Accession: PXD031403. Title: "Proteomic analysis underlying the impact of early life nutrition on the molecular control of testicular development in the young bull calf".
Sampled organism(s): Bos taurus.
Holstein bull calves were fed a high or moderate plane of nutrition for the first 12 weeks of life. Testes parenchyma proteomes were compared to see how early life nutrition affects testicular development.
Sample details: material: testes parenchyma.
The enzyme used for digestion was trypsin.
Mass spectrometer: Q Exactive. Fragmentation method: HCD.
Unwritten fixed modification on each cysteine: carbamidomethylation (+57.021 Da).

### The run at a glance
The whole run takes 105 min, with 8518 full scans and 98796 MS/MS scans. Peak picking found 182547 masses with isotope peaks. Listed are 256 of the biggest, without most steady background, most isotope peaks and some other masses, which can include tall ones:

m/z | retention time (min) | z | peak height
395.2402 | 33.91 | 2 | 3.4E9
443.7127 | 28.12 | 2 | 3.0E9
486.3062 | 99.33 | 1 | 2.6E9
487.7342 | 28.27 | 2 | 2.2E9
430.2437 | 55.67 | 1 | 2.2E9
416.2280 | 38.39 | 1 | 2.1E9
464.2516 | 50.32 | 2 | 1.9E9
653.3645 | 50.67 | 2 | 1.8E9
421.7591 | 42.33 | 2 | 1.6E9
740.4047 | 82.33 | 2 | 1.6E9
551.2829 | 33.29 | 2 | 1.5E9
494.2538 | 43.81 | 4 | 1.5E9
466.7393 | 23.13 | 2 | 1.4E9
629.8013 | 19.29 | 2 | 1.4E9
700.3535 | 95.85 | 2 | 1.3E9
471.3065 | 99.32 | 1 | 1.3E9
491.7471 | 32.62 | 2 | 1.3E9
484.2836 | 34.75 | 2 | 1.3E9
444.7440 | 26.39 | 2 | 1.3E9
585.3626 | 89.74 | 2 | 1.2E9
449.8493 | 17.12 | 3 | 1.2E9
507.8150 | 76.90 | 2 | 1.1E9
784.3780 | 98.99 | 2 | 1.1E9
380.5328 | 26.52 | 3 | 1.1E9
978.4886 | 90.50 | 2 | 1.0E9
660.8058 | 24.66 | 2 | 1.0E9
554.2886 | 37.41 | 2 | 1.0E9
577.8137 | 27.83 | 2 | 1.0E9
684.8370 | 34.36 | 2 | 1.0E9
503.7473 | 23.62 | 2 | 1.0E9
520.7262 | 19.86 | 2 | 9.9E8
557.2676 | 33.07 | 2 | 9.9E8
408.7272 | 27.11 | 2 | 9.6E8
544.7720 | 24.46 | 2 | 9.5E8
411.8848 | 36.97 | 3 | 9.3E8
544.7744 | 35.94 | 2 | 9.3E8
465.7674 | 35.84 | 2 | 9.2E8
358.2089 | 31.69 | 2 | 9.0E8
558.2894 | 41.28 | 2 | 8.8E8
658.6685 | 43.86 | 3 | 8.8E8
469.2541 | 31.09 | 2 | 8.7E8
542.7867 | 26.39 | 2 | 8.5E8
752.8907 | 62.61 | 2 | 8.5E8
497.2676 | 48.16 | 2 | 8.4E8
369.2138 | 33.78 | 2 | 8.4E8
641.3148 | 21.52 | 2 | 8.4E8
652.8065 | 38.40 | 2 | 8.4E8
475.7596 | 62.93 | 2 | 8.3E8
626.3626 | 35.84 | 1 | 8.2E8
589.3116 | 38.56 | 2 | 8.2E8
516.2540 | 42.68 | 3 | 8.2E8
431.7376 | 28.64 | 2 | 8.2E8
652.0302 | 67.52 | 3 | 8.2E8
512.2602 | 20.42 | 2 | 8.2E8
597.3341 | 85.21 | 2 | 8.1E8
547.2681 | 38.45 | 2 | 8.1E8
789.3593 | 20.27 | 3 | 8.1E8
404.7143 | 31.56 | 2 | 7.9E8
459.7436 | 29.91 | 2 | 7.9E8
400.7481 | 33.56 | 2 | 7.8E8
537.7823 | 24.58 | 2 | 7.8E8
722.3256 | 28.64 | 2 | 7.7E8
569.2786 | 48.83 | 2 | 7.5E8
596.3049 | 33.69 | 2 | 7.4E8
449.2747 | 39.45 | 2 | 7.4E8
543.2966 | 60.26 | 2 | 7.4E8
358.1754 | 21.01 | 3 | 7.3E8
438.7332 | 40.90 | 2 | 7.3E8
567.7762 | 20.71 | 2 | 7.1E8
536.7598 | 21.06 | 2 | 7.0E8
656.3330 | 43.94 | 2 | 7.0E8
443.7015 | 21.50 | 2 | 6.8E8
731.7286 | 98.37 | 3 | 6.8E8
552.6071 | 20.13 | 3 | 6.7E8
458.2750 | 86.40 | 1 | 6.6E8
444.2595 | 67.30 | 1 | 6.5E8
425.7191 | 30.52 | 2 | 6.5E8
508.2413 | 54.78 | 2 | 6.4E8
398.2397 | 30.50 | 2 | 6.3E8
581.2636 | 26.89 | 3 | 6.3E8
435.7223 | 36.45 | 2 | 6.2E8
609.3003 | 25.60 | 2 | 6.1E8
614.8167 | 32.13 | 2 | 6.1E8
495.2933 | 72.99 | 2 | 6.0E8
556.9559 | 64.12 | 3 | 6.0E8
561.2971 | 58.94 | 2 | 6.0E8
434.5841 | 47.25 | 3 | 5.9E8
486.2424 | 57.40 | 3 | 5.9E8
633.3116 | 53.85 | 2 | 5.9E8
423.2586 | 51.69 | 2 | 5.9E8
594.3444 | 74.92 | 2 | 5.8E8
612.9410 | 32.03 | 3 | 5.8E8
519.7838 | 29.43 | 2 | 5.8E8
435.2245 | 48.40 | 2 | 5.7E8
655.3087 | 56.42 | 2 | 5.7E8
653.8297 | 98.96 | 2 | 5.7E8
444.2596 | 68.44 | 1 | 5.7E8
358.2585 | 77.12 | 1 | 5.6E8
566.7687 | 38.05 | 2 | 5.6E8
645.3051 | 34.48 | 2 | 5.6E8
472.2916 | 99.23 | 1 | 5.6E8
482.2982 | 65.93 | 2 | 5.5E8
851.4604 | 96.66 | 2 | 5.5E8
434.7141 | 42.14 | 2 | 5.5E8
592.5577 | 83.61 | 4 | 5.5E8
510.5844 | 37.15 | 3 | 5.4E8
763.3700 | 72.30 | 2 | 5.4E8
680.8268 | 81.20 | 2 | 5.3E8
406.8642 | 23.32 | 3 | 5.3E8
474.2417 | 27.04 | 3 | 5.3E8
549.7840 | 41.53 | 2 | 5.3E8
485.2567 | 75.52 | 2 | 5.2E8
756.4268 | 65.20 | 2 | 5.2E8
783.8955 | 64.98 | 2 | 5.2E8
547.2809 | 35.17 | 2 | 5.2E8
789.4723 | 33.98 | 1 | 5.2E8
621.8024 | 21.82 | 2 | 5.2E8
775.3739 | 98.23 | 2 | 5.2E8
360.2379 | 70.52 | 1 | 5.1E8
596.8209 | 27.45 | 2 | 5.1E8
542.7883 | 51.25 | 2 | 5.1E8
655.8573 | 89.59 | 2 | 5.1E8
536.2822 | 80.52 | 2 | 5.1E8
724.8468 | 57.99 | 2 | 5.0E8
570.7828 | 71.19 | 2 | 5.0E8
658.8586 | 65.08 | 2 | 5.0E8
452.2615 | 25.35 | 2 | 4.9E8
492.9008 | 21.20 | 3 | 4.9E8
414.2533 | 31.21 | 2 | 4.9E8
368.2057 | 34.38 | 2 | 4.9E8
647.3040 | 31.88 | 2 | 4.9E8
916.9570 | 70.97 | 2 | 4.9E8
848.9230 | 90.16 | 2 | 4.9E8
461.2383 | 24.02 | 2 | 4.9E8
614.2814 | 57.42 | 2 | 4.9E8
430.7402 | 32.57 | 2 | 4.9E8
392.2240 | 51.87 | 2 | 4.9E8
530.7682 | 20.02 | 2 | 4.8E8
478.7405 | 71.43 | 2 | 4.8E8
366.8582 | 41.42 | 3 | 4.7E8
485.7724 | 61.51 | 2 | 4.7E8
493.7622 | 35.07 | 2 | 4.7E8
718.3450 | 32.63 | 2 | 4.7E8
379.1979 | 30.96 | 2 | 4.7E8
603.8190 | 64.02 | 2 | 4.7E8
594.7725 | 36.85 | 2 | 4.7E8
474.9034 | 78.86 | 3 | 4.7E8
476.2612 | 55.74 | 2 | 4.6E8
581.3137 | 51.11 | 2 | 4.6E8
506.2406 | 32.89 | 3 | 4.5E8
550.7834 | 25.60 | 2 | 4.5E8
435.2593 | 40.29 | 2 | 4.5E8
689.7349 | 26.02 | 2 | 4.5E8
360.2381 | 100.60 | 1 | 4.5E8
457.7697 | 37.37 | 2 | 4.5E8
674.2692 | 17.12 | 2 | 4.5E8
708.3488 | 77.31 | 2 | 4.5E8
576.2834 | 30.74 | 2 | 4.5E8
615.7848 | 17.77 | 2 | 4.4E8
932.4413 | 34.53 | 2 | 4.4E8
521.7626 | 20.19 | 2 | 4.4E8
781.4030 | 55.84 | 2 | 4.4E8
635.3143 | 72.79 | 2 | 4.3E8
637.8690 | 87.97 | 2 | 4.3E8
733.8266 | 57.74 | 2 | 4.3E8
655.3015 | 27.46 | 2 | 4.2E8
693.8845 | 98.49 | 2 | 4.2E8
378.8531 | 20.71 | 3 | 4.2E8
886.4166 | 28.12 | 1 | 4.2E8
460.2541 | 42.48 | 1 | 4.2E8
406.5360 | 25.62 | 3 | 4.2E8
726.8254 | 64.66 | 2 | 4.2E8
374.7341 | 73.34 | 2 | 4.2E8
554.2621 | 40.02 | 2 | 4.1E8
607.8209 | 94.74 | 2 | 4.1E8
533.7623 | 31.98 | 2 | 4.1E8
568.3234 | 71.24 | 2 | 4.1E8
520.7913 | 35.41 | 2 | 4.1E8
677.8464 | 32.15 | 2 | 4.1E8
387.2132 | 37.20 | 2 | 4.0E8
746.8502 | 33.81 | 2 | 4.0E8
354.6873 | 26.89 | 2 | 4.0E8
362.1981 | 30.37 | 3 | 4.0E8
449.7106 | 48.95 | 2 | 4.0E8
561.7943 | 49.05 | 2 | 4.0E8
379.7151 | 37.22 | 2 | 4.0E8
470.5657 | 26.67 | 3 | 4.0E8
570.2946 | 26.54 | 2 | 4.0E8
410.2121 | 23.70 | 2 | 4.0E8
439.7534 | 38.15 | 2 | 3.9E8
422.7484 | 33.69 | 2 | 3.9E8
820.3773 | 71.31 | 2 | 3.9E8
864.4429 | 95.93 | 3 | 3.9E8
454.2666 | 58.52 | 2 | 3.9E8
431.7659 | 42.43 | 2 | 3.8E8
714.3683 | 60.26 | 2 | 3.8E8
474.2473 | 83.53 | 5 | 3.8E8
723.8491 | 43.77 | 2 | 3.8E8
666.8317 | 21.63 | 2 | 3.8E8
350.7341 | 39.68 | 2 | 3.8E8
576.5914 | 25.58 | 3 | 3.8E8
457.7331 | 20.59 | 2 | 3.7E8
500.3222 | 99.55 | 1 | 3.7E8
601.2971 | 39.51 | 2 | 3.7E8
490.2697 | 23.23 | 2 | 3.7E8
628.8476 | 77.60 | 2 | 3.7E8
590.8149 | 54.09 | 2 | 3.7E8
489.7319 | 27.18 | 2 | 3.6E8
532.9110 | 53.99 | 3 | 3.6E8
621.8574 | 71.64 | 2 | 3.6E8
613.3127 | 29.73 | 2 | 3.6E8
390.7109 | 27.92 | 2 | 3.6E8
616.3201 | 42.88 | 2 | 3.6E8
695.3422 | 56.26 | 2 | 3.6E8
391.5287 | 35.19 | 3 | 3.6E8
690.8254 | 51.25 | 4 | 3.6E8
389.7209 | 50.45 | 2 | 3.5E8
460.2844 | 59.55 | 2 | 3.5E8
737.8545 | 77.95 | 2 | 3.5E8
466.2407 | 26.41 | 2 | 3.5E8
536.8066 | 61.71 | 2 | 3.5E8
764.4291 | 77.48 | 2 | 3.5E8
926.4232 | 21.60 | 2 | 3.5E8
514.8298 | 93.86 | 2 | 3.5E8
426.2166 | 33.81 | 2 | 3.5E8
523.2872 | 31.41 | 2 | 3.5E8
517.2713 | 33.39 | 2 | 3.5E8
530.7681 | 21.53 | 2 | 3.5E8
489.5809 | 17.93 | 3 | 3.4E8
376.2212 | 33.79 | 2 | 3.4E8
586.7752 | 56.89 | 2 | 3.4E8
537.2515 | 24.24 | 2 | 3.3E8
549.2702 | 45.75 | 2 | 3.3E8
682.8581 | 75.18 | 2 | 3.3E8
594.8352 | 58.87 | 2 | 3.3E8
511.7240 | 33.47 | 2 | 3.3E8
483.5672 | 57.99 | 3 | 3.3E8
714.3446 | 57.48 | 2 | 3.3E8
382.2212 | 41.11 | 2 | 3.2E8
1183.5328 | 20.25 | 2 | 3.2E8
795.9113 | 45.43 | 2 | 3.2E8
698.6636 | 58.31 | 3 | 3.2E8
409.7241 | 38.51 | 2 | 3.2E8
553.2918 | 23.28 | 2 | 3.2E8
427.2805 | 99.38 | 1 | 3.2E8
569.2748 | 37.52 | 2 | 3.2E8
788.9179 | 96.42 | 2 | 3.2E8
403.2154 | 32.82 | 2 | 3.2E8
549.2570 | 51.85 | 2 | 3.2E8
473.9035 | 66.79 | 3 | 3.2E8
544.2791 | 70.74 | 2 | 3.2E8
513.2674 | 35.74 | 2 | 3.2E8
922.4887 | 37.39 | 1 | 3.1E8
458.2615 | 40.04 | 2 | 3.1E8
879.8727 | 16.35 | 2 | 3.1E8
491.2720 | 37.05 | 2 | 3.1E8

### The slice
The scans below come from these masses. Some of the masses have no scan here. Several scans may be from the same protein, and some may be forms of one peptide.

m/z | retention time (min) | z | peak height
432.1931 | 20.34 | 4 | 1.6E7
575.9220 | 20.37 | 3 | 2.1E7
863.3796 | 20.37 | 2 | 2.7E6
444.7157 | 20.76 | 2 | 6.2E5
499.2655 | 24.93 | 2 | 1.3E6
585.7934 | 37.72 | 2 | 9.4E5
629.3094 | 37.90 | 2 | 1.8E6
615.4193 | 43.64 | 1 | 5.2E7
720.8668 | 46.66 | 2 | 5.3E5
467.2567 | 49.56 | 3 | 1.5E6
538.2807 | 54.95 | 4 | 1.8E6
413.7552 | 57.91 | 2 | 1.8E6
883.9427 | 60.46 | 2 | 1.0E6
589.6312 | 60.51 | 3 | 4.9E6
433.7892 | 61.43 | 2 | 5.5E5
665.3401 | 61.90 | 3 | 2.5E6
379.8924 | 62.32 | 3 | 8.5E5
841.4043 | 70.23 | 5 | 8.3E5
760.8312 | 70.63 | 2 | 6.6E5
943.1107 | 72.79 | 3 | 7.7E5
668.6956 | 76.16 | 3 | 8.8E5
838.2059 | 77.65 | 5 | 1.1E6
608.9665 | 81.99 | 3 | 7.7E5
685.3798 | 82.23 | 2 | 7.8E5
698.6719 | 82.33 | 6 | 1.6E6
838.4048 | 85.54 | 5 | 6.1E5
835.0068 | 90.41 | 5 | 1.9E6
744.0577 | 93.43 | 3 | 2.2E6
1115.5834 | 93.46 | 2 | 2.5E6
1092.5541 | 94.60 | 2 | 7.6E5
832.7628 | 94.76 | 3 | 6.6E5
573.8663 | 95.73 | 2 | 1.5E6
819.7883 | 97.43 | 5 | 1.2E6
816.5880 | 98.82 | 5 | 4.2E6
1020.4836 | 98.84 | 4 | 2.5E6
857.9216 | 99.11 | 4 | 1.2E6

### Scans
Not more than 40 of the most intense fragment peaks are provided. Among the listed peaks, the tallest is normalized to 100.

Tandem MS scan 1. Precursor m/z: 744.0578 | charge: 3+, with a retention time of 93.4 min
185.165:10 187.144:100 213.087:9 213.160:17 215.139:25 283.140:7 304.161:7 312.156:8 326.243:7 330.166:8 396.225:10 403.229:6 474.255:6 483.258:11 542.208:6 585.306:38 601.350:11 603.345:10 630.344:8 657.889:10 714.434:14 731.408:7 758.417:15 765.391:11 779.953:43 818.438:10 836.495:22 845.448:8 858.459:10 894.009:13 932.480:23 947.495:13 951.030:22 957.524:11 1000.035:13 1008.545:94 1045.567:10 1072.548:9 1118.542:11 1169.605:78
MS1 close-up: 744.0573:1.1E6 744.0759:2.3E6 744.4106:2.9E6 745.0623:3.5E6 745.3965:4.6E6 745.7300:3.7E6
Peak assignments: y2 = 304.161; y3 = 403.229; y5 = 603.345; y6 = 731.408; y7 = 818.438; y8 = 932.480; y10 = 1118.542; b2 = 213.160; b3 = 326.243; a2 = 185.165
ID: VLILDDATSALDANSQSLVER
P(correct): 0.90

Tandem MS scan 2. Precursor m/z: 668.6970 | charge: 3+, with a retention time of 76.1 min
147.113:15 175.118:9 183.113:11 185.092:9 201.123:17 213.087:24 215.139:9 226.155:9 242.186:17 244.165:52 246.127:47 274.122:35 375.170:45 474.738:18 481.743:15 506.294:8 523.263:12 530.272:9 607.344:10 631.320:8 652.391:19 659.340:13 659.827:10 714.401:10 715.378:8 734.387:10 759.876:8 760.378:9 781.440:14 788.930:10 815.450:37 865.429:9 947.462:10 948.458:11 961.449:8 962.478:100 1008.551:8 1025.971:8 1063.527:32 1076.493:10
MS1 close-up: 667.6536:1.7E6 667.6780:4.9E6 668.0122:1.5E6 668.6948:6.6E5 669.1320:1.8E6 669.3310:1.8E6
Peak assignments: y1 = 147.113; y6 = 714.401; y7 = 815.450; y13^2 = 715.378; y2-18 = 242.186
ID: GGPLHIINSSNVTDEPLLK
P(correct): 0.60
Likely co-fragmented peptide: CLTPMMSEVIR, 2+, precursor 668.83. Ions: y1 = 175.118; b2 = 274.122; b3 = 375.170; y6 = 734.387; y7 = 865.429; y8 = 962.478; y9 = 1063.527

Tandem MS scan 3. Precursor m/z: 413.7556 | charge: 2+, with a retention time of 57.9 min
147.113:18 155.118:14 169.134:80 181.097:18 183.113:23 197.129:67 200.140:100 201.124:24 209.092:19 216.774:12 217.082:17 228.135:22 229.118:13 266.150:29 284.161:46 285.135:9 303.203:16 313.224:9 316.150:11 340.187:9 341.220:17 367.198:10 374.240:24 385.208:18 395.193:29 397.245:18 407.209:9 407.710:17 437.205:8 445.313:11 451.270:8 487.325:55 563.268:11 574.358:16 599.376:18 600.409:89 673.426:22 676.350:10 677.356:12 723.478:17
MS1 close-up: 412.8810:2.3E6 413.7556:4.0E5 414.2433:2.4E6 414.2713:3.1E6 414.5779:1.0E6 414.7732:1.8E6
Peak assignments: y1 = 147.113; y5 = 599.376; b2 = 228.135; b4-17 = 437.205; a2 = 200.140
ID: NIPEILK
P(correct): 0.20
Also possible: EPLVVAAK, 0.05
Another sequence also explains some of the peaks.
Likely co-fragmented peptide: NLILAGVK, 2+, precursor 414.27. Ions: y3 = 303.203; b3 = 341.220; y4 = 374.240; y5 = 487.325; y6 = 600.409

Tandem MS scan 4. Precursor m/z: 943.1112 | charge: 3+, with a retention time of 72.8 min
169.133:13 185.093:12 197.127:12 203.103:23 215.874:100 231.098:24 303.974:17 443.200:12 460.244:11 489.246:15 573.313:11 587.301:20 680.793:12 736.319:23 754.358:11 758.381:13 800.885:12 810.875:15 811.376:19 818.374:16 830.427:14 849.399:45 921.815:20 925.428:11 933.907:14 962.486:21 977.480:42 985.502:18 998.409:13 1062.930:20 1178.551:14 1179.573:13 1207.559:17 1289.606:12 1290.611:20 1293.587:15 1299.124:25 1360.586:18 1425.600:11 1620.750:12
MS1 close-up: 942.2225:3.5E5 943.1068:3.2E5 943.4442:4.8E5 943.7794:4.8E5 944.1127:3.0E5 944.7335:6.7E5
Peak assignments: y4 = 460.244; y6 = 736.319; y7 = 849.399; y8 = 962.486; y10 = 1178.551; y11 = 1293.587; y14 = 1620.750; y14^2 = 810.875; y24^2 = 1299.124; b2 = 231.098; b12 = 1207.559; y24-17^2 = 1290.611; a2 = 203.103; a12 = 1179.573; y14^2 M+1 = 811.376
ID: TEPGTATNHQGLPVMDSEILEM(+15.99)SPEK
P(correct): 0.90

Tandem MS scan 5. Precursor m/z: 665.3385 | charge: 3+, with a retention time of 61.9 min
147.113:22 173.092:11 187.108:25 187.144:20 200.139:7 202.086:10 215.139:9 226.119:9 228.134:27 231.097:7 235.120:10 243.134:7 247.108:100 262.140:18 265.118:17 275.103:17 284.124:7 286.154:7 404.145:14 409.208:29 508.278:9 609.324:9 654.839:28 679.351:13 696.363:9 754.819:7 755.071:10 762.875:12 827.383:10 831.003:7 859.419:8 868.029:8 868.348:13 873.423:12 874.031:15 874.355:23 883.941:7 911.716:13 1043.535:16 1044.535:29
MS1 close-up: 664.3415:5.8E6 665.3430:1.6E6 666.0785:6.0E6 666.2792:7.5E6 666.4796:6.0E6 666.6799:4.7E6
Peak assignments: y7 = 679.351; y12^2 = 654.839; y14^2 = 762.875; y16^2 = 883.941; b2 = 228.134; a2 = 200.139
ID: INLESEPQEFKPIGAAHN
P(correct): 0.90

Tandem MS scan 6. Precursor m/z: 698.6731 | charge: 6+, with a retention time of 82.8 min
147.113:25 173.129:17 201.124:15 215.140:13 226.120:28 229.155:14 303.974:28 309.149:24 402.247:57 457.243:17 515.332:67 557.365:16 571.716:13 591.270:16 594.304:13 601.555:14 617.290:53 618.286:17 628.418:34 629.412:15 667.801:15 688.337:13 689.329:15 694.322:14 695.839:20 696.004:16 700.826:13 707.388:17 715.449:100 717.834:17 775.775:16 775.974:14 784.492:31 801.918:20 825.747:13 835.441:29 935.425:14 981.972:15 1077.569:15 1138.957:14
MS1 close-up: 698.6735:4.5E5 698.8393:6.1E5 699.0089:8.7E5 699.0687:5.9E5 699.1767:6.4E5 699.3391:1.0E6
Peak assignments: y1 = 147.113; y3 = 457.243; y4 = 594.304; y5 = 707.388; y6 = 835.441; y8 = 1077.569; y16^2 = 981.972; b11^2 = 667.801; b16^2 = 935.425; precursor-17^6 = 695.839; precursor-17^6 M+1 = 696.004
ID: NTVHDQEHIMEHLEGVINKPEAEM(+15.99)SPQELQLHYFK
P(correct): 0.90

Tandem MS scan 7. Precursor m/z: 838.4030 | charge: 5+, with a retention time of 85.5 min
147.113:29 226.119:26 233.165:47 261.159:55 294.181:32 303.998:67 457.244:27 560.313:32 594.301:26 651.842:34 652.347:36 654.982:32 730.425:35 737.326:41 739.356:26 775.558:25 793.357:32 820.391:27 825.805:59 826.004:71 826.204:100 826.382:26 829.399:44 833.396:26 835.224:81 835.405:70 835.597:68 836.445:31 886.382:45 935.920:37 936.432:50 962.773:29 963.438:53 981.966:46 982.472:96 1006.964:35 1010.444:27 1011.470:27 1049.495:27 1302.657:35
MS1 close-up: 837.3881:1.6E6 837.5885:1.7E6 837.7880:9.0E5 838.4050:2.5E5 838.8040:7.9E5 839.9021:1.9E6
Peak assignments: y1 = 147.113; y2 = 294.181; y3 = 457.244; y4 = 594.301; y10^2 = 651.842; y13^2 = 833.396; y16^2 = 981.966; y16^3 = 654.982; b13^2 = 793.357; b15^2 = 886.382; b16^2 = 935.920; b18^2 = 1049.495; b25^3 = 962.773; y10^2 M+1 = 652.347; y16^2 M+1 = 982.472
ID: N(+0.98)TVHDQEHIMEHLEGVINKPEAEM(+15.99)SPQELQLHYFK
P(correct): 0.45
Also possible: NTVHDQ(+0.98)EHIMEHLEGVINKPEAEM(+15.99)SPQELQLHYFK, 0.25
Positional isomers that this scan does not fully resolve.

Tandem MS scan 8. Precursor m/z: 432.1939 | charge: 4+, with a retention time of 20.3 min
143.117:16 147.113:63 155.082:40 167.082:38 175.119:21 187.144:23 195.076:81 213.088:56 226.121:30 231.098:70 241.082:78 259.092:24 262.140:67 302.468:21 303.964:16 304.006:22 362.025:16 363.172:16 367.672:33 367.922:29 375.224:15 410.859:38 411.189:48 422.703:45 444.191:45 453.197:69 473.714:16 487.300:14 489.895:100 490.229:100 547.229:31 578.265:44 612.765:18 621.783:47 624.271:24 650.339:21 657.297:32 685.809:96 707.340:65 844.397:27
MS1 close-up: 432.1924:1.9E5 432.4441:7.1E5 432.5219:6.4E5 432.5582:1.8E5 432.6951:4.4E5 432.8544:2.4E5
Peak assignments: y1 = 147.113; y2 = 262.140; y3 = 375.224; y7 = 707.340; y8 = 844.397; y8^2 = 422.703; y11^2 = 578.265; y12^2 = 621.783; y13^2 = 657.297; y14^2 = 685.809; y15^3 = 489.895; y15^4 = 367.672; b2 = 259.092; b2-18 = 241.082; a2 = 231.098; int(PG) = 155.082; y15^4 M+1 = 367.922; y15^3 M+1 = 490.229
ID: EEPGASSSHHGSMGLDK
P(correct): 0.99

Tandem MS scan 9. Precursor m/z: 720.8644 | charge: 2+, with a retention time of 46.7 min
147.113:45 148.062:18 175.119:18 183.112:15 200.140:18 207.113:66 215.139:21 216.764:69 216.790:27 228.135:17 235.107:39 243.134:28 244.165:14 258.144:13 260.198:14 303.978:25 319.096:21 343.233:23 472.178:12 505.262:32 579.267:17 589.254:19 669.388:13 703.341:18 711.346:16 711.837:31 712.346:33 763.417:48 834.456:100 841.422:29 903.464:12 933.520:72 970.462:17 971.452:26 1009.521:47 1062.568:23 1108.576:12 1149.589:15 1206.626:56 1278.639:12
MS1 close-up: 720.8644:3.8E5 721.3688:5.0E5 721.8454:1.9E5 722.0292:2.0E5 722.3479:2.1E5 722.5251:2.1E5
Peak assignments: y1 = 147.113; y2 = 260.198; y7 = 763.417; y8 = 834.456; y9 = 933.520; y10 = 1062.568; y11 = 1149.589; y12 = 1206.626; b2 = 235.107; b6-18 = 589.254; a2 = 207.113; precursor-17^2 = 712.346; int(VAS) = 258.144
ID: YAGSEVASTSEVLK
P(correct): 0.99

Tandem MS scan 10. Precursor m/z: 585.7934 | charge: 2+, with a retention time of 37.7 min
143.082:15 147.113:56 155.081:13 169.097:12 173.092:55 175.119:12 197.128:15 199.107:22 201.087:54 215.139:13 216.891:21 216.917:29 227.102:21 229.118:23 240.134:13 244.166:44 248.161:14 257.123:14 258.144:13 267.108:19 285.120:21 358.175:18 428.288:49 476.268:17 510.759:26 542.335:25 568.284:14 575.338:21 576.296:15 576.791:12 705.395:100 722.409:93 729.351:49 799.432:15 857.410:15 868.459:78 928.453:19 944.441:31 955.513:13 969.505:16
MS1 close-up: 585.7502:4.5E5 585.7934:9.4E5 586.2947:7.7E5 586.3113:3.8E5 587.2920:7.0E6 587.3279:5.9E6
Peak assignments: y1 = 147.113; y4 = 428.288; y5 = 542.335; y6 = 705.395; y7 = 868.459; y8 = 969.505; b4-18 = 285.120; precursor-18^2 = 576.791
ID: GGSTYYNPALK
P(correct): 0.99

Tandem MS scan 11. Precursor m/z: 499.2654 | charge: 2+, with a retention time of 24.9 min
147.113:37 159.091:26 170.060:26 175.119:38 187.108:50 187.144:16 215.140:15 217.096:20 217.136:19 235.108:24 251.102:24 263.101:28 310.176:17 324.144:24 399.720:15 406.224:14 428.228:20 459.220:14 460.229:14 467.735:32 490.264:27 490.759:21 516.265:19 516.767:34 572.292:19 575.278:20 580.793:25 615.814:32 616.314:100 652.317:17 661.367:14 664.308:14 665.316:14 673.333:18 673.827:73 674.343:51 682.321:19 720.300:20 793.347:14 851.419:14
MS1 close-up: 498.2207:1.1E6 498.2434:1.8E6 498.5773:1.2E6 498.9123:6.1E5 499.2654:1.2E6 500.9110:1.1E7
Peak assignments: y1 = 147.113; y5 = 661.367; y6^2 = 399.720; y7^2 = 428.228; b8 = 851.419; precursor-18^2 = 490.264
ID: AAGHQLCLK
P(correct): 0.90

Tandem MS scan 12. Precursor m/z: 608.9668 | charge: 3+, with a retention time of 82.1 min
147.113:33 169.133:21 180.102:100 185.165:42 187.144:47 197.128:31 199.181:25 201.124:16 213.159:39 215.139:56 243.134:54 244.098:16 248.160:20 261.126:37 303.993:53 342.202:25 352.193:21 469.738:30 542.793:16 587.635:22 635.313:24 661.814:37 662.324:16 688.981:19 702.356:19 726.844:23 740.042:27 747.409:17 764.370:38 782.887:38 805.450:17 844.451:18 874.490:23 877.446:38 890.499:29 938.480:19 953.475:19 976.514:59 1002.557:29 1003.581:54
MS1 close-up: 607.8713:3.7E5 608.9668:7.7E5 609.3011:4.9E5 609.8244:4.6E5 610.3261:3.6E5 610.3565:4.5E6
Peak assignments: y1 = 147.113; y2 = 248.160; y11^2 = 661.814; y13^2 = 782.887; b2 = 261.126; b2-64 = 197.128; precursor-64^3 = 587.635
ID: LM(+15.99)LESQEFDHFLATK
P(correct): 0.90

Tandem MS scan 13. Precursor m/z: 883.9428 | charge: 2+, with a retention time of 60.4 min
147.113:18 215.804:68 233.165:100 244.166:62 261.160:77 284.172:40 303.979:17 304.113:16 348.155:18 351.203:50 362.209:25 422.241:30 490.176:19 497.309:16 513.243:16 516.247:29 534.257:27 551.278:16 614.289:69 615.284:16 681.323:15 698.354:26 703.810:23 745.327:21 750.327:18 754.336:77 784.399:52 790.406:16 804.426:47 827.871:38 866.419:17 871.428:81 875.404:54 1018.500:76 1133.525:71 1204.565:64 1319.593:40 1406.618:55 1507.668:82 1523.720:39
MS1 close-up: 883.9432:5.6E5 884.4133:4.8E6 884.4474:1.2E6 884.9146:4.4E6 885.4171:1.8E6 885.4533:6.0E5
Peak assignments: y1 = 147.113; y2 = 244.166; b13 = 1523.720; b11-18^2 = 615.284
ID: MRPPEGYDTVTLYPK
P(correct): 0.60
Likely co-fragmented peptide: IFTSDADFSGITNDHK, 2+, precursor 884.41. Ions: b2 = 261.160; y2 = 284.172; b3 = 362.209; y4 = 513.243; y5 = 614.289; b7 = 750.327; y7 = 784.399; y8 = 871.428; y9 = 1018.500; y10 = 1133.525; y11 = 1204.565; y12 = 1319.593; y13 = 1406.618; y14 = 1507.668

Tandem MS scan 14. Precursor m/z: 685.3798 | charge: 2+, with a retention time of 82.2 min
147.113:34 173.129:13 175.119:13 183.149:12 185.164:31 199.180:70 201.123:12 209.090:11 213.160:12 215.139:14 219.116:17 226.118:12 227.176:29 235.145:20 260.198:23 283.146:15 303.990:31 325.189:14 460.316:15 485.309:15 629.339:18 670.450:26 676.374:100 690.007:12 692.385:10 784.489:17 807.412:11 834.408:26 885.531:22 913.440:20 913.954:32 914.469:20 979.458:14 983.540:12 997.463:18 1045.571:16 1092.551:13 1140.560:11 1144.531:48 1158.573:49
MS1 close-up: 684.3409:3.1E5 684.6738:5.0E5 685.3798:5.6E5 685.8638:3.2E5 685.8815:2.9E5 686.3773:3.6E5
Peak assignments: y1 = 147.113; y2 = 260.198; y4 = 460.316; y6 = 670.450; y7 = 784.489; y8 = 885.531; y9 = 1045.571; b2 = 226.118; b3 = 325.189; b9 = 997.463; b2-17 = 209.090; b9-18 = 979.458; b10-18 = 1092.551; precursor-18^2 = 676.374
ID: QPVCTNPLSILK
P(correct): 0.99

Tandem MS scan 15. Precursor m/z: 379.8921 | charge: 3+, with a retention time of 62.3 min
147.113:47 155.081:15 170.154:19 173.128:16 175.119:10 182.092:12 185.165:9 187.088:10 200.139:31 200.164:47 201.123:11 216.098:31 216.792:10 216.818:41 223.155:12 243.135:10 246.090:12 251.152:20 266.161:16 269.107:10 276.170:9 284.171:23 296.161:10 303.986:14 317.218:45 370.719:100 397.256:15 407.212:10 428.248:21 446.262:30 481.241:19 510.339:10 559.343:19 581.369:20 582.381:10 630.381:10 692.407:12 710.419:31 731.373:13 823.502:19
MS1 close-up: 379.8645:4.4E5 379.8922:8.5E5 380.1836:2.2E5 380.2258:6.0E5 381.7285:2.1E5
Peak assignments: y1 = 147.113; y2 = 284.171; y3 = 397.256; y4 = 510.339; y5 = 581.369; y6 = 710.419; y7 = 823.502; b2 = 201.123; b4 = 428.248; y2-18 = 266.161; y6-18 = 692.407; a2 = 173.128
ID: VTNIEALLHK
P(correct): 0.99

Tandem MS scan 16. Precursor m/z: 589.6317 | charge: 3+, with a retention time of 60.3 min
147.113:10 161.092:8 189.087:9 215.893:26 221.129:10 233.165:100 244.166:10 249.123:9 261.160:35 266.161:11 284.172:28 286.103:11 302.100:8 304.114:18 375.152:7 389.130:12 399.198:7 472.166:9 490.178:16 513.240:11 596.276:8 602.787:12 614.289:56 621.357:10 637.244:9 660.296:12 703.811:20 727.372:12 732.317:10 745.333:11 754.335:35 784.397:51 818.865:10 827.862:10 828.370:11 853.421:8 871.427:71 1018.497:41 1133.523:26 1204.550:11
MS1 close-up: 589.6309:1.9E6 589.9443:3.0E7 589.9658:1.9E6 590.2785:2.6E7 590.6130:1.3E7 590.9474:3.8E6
Peak assignments: y1 = 147.113; y2 = 244.166; y5 = 621.357
ID: MRPPEGYDTVTLYPK
P(correct): 0.60
Likely co-fragmented peptide: IFTSDADFSGITNDHK, 3+, precursor 589.95. Ions: b2 = 261.160; y2 = 284.172; y3 = 399.198; y4 = 513.240; y5 = 614.289; y6 = 727.372; y7 = 784.397; y8 = 871.427; y9 = 1018.497; y10 = 1133.523

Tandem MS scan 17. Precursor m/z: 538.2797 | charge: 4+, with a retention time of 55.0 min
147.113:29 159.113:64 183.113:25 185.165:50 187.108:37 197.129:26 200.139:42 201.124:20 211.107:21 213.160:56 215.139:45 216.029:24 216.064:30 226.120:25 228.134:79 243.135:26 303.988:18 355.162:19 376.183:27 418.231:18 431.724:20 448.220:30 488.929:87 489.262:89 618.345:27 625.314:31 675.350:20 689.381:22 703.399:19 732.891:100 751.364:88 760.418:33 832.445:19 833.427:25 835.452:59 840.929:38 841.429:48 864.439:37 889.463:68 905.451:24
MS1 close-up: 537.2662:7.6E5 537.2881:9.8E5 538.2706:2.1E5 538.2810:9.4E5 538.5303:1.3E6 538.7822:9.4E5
Relative to scan 5, this peptide measures about 156.10 Da heavier. Recurring here: that scan's b2. Moved by the same mass, divided by the ion's charge: scan 5's y7 to 835.452 (y8 here), y12^2 to 732.891 (y13^2 here), y14^2 to 840.929 (y15^2 here).
Peak assignments: y6 = 625.314; y8 = 835.452; y8^2 = 418.231; y13^2 = 732.891; y13^3 = 488.929; y15^2 = 840.929; y16^2 = 905.451; b2 = 228.134; y12-18^2 = 675.350; b2-17 = 211.107; a2 = 200.139; int(EPQ) = 355.162; y13^3 M+1 = 489.262; y15^2 M+1 = 841.429
ID: INLESEPQEFKPIGAAHNR
P(correct): 0.90
Likely co-fragmented peptide: SVEAAAELSAK, 2+, precursor 538.29. Ions: y1 = 147.113; b2 = 187.108; y6 = 618.345; y7 = 689.381; y8 = 760.418; y9 = 889.463

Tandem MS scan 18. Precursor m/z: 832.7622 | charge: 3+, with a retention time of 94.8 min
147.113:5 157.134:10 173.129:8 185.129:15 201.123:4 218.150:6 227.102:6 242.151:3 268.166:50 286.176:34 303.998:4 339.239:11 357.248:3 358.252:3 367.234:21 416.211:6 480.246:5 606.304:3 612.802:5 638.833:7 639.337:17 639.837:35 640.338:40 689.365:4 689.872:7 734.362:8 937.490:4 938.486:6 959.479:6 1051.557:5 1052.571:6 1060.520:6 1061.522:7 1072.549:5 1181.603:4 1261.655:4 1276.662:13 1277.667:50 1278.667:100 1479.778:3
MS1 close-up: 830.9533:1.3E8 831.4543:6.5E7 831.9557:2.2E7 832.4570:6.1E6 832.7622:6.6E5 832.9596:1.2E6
Peak assignments: y6 = 606.304; y8 = 734.362; y9^2 = 416.211; y10 = 959.479; y10^2 = 480.246; y11 = 1072.549; b2 = 201.123; a2 = 173.129
ID: LSPAQLGDICVGNVLQPGAGATMAR
P(correct): 0.90

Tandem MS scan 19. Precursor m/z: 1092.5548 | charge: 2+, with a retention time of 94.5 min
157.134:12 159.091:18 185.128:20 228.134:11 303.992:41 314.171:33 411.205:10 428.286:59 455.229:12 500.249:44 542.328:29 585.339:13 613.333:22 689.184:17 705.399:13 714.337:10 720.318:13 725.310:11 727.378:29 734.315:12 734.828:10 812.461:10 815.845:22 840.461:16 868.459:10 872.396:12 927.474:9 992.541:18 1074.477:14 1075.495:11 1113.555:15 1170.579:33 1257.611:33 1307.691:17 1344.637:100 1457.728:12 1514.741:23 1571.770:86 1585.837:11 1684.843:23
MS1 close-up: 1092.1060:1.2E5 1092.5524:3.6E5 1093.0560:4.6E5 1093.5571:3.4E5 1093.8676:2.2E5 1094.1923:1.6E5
Compared with scan 10, the neutral mass is about 1013.52 Da heavier. The peaks in common include scan 10's y4, y5, y6 and y7.
Peak assignments: y4 = 428.286; y5 = 542.328; y6 = 705.399; y7 = 868.459; y10 = 1113.555; y11 = 1170.579; y12 = 1257.611; y13 = 1344.637; y14 = 1457.728; y15 = 1514.741; y16 = 1571.770; y17 = 1684.843; b2 = 185.128; b3 = 314.171; b4 = 500.249; b5 = 613.333; b7 = 727.378; b8 = 840.461; a2 = 157.134; a5 = 585.339; a8 = 812.461; int(LGG) = 228.134; imm W = 159.091
ID: ALEWLGGISSGGSTYYNPALK
P(correct): 0.99

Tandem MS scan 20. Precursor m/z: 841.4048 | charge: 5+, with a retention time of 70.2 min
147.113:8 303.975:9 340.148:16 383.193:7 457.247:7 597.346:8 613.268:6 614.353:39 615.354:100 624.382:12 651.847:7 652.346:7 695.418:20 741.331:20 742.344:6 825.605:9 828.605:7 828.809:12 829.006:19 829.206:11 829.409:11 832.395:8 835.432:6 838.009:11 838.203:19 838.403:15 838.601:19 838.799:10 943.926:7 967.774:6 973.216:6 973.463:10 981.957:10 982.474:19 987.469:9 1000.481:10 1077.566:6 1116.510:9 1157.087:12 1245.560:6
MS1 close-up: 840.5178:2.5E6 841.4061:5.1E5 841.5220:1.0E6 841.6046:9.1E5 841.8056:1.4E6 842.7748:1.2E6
Compared with scan 6, this peptide measures about 15.99 Da heavier. Shared peaks include that scan's y1, y3, y6, y8 and y16^2.
Peak assignments: y1 = 147.113; y3 = 457.247; y6 = 835.432; y8 = 1077.566; y10^2 = 651.847; y16^2 = 981.957; b25^3 = 967.774; y16-17^2 = 973.463; precursor-64^5 = 828.605; precursor-17^5 = 838.009; y10^2 M+1 = 652.346; precursor-64^5 M+1 = 828.809; precursor-64^5 M+2 = 829.006; precursor-64^5 M+3 = 829.206; precursor-17^5 M+1 = 838.203; precursor-17^5 M+2 = 838.403; precursor-17^5 M+3 = 838.601
ID: NTVHDQEHIM(+15.99)EHLEGVINKPEAEM(+15.99)SPQELQLHYFK
P(correct): 0.60

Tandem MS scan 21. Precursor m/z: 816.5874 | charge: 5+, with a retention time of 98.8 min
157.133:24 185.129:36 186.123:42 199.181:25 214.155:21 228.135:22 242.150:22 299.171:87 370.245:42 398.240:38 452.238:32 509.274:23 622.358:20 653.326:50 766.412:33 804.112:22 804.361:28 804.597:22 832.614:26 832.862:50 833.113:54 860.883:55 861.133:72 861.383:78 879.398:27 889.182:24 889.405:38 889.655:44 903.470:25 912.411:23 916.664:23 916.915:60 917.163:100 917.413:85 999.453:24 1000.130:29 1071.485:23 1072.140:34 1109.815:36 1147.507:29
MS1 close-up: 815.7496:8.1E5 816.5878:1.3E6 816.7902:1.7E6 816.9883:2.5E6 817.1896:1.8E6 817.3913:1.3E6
Peak assignments: y7 = 653.326; y8 = 766.412; y9 = 903.470; y9^2 = 452.238; y24^3 = 879.398; y25^3 = 912.411; y28^3 = 999.453; y30^3 = 1071.485; y31^3 = 1109.815; y32^3 = 1147.507; b2 = 185.129; b3 = 299.171; b4 = 398.240; b5-17 = 509.274; b6-17 = 622.358; a2 = 157.133; a4 = 370.245; int(GAI) = 242.150
ID: LANVQLLDTDGGFVHSDGAISCHDMFDFLHLTGGGYAK
P(correct): 0.90

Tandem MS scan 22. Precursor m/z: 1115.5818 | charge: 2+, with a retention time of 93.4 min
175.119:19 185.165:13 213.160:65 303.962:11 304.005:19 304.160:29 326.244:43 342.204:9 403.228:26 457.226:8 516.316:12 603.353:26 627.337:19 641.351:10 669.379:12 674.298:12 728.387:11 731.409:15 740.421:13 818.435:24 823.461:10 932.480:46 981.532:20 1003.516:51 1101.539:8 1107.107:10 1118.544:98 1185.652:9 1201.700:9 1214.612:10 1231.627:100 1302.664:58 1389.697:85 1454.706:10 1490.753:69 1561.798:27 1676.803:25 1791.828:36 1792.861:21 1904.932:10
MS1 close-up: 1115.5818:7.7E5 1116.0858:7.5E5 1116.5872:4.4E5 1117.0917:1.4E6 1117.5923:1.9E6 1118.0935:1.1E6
The same neutral mass as scan 1, at another charge and at about the same time. Recurring here: that scan's b3, y2, y3, y5, y6, y7, y8 and y10.
Peak assignments: y1 = 175.119; y2 = 304.160; y3 = 403.228; y4 = 516.316; y5 = 603.353; y6 = 731.409; y7 = 818.435; y8 = 932.480; y9 = 1003.516; y10 = 1118.544; y11 = 1231.627; y12 = 1302.664; y13 = 1389.697; y14 = 1490.753; y15 = 1561.798; y16 = 1676.803; y17 = 1791.828; y18 = 1904.932; b2 = 213.160; b3 = 326.244; b6 = 669.379; b7 = 740.421; y11-17 = 1214.612; b8-18 = 823.461; b10-18 = 981.532; a2 = 185.165; int(ILD) = 342.204; int(ILDD) = 457.226
ID: VLILDDATSALDANSQSLVER
P(correct): 0.99

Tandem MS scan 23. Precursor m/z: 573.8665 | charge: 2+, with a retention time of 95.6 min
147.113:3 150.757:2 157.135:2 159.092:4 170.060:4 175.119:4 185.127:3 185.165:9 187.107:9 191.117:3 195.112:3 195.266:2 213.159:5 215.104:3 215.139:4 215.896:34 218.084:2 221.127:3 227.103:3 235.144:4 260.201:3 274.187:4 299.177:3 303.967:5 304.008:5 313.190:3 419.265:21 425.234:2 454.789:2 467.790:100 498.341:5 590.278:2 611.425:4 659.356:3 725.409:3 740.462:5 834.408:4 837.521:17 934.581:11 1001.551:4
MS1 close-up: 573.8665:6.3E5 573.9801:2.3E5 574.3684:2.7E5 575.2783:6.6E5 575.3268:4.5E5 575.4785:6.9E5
Peak assignments: y1 = 175.119; y4 = 498.341; y5 = 611.425; y6 = 740.462; y7 = 837.521; y7^2 = 419.265; y8 = 934.581; y8^2 = 467.790; b2 = 213.159; a2 = 185.165; int(PP) = 195.112; int(PE) = 227.103
ID: LVPPELPLLR
P(correct): 0.99

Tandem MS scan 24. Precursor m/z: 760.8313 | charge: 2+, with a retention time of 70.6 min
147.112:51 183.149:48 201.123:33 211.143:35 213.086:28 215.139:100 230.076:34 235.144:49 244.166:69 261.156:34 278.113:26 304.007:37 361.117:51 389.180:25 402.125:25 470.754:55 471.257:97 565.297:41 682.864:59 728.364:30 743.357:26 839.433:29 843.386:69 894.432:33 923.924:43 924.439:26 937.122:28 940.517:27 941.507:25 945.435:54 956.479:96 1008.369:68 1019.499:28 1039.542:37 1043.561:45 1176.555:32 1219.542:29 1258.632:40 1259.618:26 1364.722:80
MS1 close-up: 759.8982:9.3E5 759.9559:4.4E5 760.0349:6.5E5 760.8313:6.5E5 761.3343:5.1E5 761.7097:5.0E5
Peak assignments: y1 = 147.112; y5 = 565.297; y6 = 728.364; y7 = 843.386; y8 = 956.479; y10 = 1176.555; b2 = 230.076; b4 = 402.125; y2-17 = 201.123
ID: NN(+0.98)DGYIDYAEFAK
P(correct): 0.60
Also possible: N(+0.98)NDGYIDYAEFAK, 0.35
Positional isomers that this scan does not fully resolve.

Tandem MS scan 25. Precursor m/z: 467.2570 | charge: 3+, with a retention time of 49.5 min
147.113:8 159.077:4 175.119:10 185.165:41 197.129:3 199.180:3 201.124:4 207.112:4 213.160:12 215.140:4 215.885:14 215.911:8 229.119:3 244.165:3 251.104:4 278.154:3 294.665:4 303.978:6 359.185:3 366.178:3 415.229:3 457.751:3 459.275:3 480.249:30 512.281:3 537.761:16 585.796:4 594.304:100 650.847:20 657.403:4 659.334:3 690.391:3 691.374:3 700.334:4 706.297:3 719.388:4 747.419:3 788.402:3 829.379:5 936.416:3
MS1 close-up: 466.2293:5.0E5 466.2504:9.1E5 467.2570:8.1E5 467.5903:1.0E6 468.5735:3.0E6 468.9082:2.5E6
Peak assignments: y1 = 175.119; y3 = 459.275; y4^2 = 294.665; y5^2 = 359.185; y7^2 = 480.249; y8^2 = 537.761; y9^2 = 594.304; y10^2 = 650.847; b2 = 213.160; y5-17 = 700.334; y6-17 = 829.379; y9-17^2 = 585.796; a2 = 185.165; int(LD-28) = 201.124; int(LD) = 229.119
ID: VILDLEEERQR
P(correct): 0.99

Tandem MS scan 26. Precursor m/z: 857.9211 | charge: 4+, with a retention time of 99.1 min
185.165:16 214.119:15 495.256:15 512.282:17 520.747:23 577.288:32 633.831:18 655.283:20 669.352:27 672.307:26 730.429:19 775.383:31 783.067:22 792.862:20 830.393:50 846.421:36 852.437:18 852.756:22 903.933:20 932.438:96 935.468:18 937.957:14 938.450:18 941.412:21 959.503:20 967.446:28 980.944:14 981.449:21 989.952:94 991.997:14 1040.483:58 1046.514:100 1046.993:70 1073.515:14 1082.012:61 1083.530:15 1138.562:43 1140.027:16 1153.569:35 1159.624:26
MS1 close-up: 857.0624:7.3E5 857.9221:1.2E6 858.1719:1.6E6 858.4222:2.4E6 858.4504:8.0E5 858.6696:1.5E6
Peak assignments: y6 = 730.429; y15^2 = 830.393; y16^2 = 903.933; y17^2 = 932.438; y18^2 = 989.952; y20^2 = 1082.012; y21^2 = 1138.562; b3 = 214.119; b6 = 512.282; b7 = 672.307; b10 = 941.412; b11 = 1040.483; b12 = 1153.569; y18-18^2 = 980.944; y18-17^2 = 981.449; b6-17 = 495.256; b7-17 = 655.283
ID: AAAANLCPGDVILAIDGFGTESMTHADAQDRIK
P(correct): 0.90
Likely co-fragmented peptide: GLGEAQLSLAGDVDELK, 2+, precursor 857.95. Ions: y7 = 775.383; y8 = 846.421; y9 = 959.503; y11 = 1159.624

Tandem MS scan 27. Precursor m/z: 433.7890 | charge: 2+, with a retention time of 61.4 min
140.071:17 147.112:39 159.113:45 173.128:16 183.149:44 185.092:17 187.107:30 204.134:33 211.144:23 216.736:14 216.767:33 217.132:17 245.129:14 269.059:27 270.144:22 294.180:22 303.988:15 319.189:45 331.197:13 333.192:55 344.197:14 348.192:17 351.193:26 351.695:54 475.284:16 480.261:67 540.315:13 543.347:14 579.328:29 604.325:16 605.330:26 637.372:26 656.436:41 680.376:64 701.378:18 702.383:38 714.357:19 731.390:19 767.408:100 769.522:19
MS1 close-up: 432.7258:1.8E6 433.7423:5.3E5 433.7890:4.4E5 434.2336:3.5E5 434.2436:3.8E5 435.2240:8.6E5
Peak assignments: y1 = 147.112; y3 = 331.197; y5 = 543.347; y6 = 656.436; y7 = 769.522; b2 = 211.144; a2 = 183.149
ID: PLILVSPK
P(correct): 0.95

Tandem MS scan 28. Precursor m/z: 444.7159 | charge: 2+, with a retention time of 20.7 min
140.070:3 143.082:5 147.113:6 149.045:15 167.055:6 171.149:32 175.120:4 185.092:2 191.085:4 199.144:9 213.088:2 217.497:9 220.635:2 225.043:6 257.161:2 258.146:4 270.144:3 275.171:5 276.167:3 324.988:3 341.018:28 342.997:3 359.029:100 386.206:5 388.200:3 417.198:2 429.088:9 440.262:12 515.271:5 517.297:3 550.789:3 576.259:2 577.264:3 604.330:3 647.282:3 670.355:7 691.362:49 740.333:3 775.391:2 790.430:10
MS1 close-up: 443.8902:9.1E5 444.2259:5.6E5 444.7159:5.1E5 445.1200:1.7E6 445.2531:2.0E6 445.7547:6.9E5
Peak assignments: y1 = 175.120; y4 = 440.262; y4^2 = 220.635; y6 = 670.355; a2 = 191.085
ID: SMTEPPAR
P(correct): 0.90

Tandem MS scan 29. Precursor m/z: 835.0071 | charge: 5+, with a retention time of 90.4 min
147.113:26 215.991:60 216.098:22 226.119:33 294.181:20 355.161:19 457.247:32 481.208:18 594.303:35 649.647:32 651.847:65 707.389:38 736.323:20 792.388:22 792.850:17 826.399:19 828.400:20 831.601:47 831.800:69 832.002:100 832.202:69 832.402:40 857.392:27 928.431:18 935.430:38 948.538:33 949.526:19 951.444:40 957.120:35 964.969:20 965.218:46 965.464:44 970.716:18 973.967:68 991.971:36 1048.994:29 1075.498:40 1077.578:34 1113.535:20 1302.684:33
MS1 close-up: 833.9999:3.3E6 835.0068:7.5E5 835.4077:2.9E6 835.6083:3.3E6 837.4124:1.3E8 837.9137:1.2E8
Against scan 6, the neutral mass is about 16.00 Da lighter. Shared peaks include scan 6's b16^2, y1, y3, y4, y5 and y8. Moved by the same mass, divided by the ion's charge: that scan's y16^2 to 973.967.
Peak assignments: y1 = 147.113; y2 = 294.181; y3 = 457.247; y4 = 594.303; y5 = 707.389; y7 = 948.538; y8 = 1077.578; y10 = 1302.684; y10^2 = 651.847; y16^2 = 973.967; y16^3 = 649.647; b2 = 216.098; b8^2 = 481.208; b12^2 = 736.323; b14^2 = 857.392; b16^2 = 935.430; b17^2 = 991.971; b18^2 = 1048.994; b25^3 = 957.120; y16-18^2 = 964.969; y16-17^2 = 965.464; precursor-17^5 = 831.601; int(PQ) = 226.119; int(PQE) = 355.161; precursor-17^5 M+1 = 831.800; precursor-17^5 M+2 = 832.002; precursor-17^5 M+3 = 832.202
ID: NTVHDQEHIMEHLEGVINKPEAEMSPQELQLHYFK
P(correct): 0.99

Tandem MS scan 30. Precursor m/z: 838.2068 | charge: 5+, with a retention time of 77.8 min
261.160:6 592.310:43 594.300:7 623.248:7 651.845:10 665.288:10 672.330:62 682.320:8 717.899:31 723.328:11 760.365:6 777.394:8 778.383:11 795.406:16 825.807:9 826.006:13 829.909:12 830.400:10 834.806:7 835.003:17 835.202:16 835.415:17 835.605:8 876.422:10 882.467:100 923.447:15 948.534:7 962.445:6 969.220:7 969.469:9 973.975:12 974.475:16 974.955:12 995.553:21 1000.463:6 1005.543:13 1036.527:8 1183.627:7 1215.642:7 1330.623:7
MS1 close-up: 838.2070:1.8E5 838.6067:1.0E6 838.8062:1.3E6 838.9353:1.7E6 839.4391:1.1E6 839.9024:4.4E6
Relative to scan 29, the neutral mass is about 16.00 Da heavier. The peaks in common include scan 29's y4, y7, y10^2 and y16^2. Moved by the same mass, divided by the ion's charge: scan 29's b25^3 to 962.445.
Peak assignments: y4 = 594.300; y7 = 948.534; y10^2 = 651.845; y16^2 = 973.975; b25^3 = 962.445; precursor-17^5 = 834.806; precursor-17^5 M+1 = 835.003; precursor-17^5 M+2 = 835.202; y16^2 M+1 = 974.475
ID: NTVHDQEHIM(+15.99)EHLEGVINKPEAEMSPQELQLHYFK
P(correct): 0.55
Also possible: NTVHDQEHIMEHLEGVINKPEAEM(+15.99)SPQELQLHYFK, 0.05
Positional isomers that this scan does not fully resolve.
Likely co-fragmented peptide: FLSNGYIPIPGQQDK, 2+, precursor 838.94. Ions: b2 = 261.160; y6 = 672.330; b6 = 682.320; b7 = 795.406; y8 = 882.467; y9 = 995.553; b9 = 1005.543; y11 = 1215.642

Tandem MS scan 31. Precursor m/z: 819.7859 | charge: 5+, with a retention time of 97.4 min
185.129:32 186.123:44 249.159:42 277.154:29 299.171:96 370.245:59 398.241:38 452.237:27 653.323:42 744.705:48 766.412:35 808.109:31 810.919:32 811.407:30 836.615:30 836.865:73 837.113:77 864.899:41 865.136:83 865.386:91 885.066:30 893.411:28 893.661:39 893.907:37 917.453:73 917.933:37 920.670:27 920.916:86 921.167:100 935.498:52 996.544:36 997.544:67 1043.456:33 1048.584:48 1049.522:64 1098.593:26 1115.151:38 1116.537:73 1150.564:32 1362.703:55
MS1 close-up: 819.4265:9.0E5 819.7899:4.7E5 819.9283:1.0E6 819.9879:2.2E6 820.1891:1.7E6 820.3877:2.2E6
Relative to scan 21, this peptide measures about 15.99 Da heavier. Recurring here: that scan's b2, b3, b4, y7, y8 and y9^2. Shifted by that mass, divided by the ion's charge: scan 21's y31^3 to 1115.151.
Peak assignments: y7 = 653.323; y8 = 766.412; y9^2 = 452.237; y31^3 = 1115.151; b2 = 185.129; b3 = 299.171; b4 = 398.241; a4 = 370.245
ID: LANVQLLDTDGGFVHSDGAISCHDM(+15.99)FDFLHLTGGGYAK
P(correct): 0.60

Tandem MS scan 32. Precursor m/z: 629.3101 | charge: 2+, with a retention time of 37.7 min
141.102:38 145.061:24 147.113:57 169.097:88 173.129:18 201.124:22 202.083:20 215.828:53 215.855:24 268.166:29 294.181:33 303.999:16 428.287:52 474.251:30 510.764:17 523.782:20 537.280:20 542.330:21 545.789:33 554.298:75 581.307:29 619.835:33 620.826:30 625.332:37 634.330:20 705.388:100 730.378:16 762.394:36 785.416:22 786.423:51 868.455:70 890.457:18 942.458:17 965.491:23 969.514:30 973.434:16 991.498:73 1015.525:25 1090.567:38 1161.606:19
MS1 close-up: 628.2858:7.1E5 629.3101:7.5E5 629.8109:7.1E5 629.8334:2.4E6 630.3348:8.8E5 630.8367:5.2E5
Relative to scan 10, the neutral mass is about 87.03 Da heavier. The peaks in common include that scan's y1, y4, y5, y6 and y7.
Peak assignments: y1 = 147.113; y4 = 428.287; y5 = 542.330; y6 = 705.388; y7 = 868.455; b2 = 145.061; b3 = 202.083
ID: SGGSTYYNPALK
P(correct): 0.99

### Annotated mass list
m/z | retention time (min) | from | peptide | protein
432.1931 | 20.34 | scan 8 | EEPGASSSHHGSMGLDK | MCFD2
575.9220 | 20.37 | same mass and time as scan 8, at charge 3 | EEPGASSSHHGSMGLDK | MCFD2
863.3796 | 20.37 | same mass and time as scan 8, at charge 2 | EEPGASSSHHGSMGLDK | MCFD2
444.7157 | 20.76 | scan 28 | SMTEPPAR | UBXN7
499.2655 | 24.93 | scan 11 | AAGHQLCLK | PDLIM3
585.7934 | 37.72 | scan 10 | GGSTYYNPALK | Ig-like domain-containing protein (A0ABI0NJN8)
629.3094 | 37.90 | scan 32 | SGGSTYYNPALK | Ig-like domain-containing protein (A0ABI0NJN8)
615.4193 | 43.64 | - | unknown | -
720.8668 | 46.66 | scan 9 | YAGSEVASTSEVLK | VWF
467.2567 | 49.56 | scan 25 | VILDLEEERQR | CTTNBP2NL
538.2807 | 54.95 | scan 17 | INLESEPQEFKPIGAAHNR | PDLIM3
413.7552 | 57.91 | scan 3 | NIPEILK (only a guess) | VPS13C, if the peptide is right
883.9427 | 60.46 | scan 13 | MRPPEGYDTVTLYPK (uncertain) | PDLIM3, if the peptide is right
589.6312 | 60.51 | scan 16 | MRPPEGYDTVTLYPK (uncertain) | PDLIM3, if the peptide is right
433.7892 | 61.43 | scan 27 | PLILVSPK | DHTKD1
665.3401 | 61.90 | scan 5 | INLESEPQEFKPIGAAHN | PDLIM3
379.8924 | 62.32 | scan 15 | VTNIEALLHK | ATP7A
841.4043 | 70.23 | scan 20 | NTVHDQEHIM(+15.99)EHLEGVINKPEAEM(+15.99)SPQELQLHYFK (uncertain) | MCFD2, if the peptide is right
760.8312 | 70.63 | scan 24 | NN(+0.98)DGYIDYAEFAK (site uncertain) | MCFD2
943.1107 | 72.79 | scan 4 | TEPGTATNHQGLPVMDSEILEM(+15.99)SPEK | UBXN7
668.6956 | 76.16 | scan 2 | GGPLHIINSSNVTDEPLLK (uncertain) | VPS13C, if the peptide is right
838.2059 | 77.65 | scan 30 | NTVHDQEHIM(+15.99)EHLEGVINKPEAEMSPQELQLHYFK (uncertain) | MCFD2, if the peptide is right
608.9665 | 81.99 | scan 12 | LM(+15.99)LESQEFDHFLATK | DHTKD1
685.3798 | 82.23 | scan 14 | QPVCTNPLSILK | CTTNBP2NL
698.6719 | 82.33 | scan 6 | NTVHDQEHIMEHLEGVINKPEAEM(+15.99)SPQELQLHYFK | MCFD2
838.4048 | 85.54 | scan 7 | N(+0.98)TVHDQEHIMEHLEGVINKPEAEM(+15.99)SPQELQLHYFK (only a guess) | MCFD2, if the peptide is right
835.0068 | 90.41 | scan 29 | NTVHDQEHIMEHLEGVINKPEAEMSPQELQLHYFK | MCFD2
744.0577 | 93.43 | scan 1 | VLILDDATSALDANSQSLVER | TAP1
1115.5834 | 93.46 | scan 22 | VLILDDATSALDANSQSLVER | TAP1
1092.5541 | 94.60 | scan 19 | ALEWLGGISSGGSTYYNPALK | Ig-like domain-containing protein (A0ABI0NJN8)
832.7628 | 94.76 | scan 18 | LSPAQLGDICVGNVLQPGAGATMAR | ACAA1
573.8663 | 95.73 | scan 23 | LVPPELPLLR | TAP1
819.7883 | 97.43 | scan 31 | LANVQLLDTDGGFVHSDGAISCHDM(+15.99)FDFLHLTGGGYAK (uncertain) | PAFAH1B2P68402, if the peptide is right
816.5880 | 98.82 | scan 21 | LANVQLLDTDGGFVHSDGAISCHDMFDFLHLTGGGYAK | PAFAH1B2P68402
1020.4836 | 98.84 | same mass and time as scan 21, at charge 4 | LANVQLLDTDGGFVHSDGAISCHDMFDFLHLTGGGYAK | PAFAH1B2P68402
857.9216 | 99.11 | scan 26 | AAAANLCPGDVILAIDGFGTESMTHADAQDRIK | PDLIM3

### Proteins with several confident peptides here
- Scans 1, 22 and 23: 2 peptides of Antigen peptide transporter 1 (TAP1, A6QPZ6). These scans cover residues 47-56 and 663-683 of its 750 residues.
- Scans 4 and 28: 2 peptides of UBX domain-containing protein 7 (UBXN7, F1MUA8). These scans cover residues 316-349 of its 440 residues.
- Scans 5, 11, 17 and 26: 4 peptides of PDZ and LIM domain protein 3 (PDLIM3, Q3SYZ8). These scans cover residues 38-79 and 103-121 of its 316 residues. Scans 13 and 16 may belong here too.
- Scans 6, 8, 24 and 29: 3 peptides of Multiple coagulation factor deficiency 2, ER cargo receptor complex subunit (MCFD2, A0A3Q1MFL2). These scans cover residues 193-244 and 296-308 of its 311 residues. Scans 7, 20 and 30 may belong here too.
- Scans 10, 19 and 32: 3 peptides of Ig-like domain-containing protein (A0ABI0NJN8). These scans cover residues 44-64 of its 110 residues.
- Scans 12 and 27: 2 peptides of 2-oxoadipate dehydrogenase complex component E1 (DHTKD1, A0A3Q1M6S6). These scans cover residues 170-184 and 761-768 of its 921 residues.
- Scans 14 and 25: 2 peptides of CTTNBP2 N-terminal like (CTTNBP2NL, F1MUH9). These scans cover residues 73-84 and 111-121 of its 639 residues.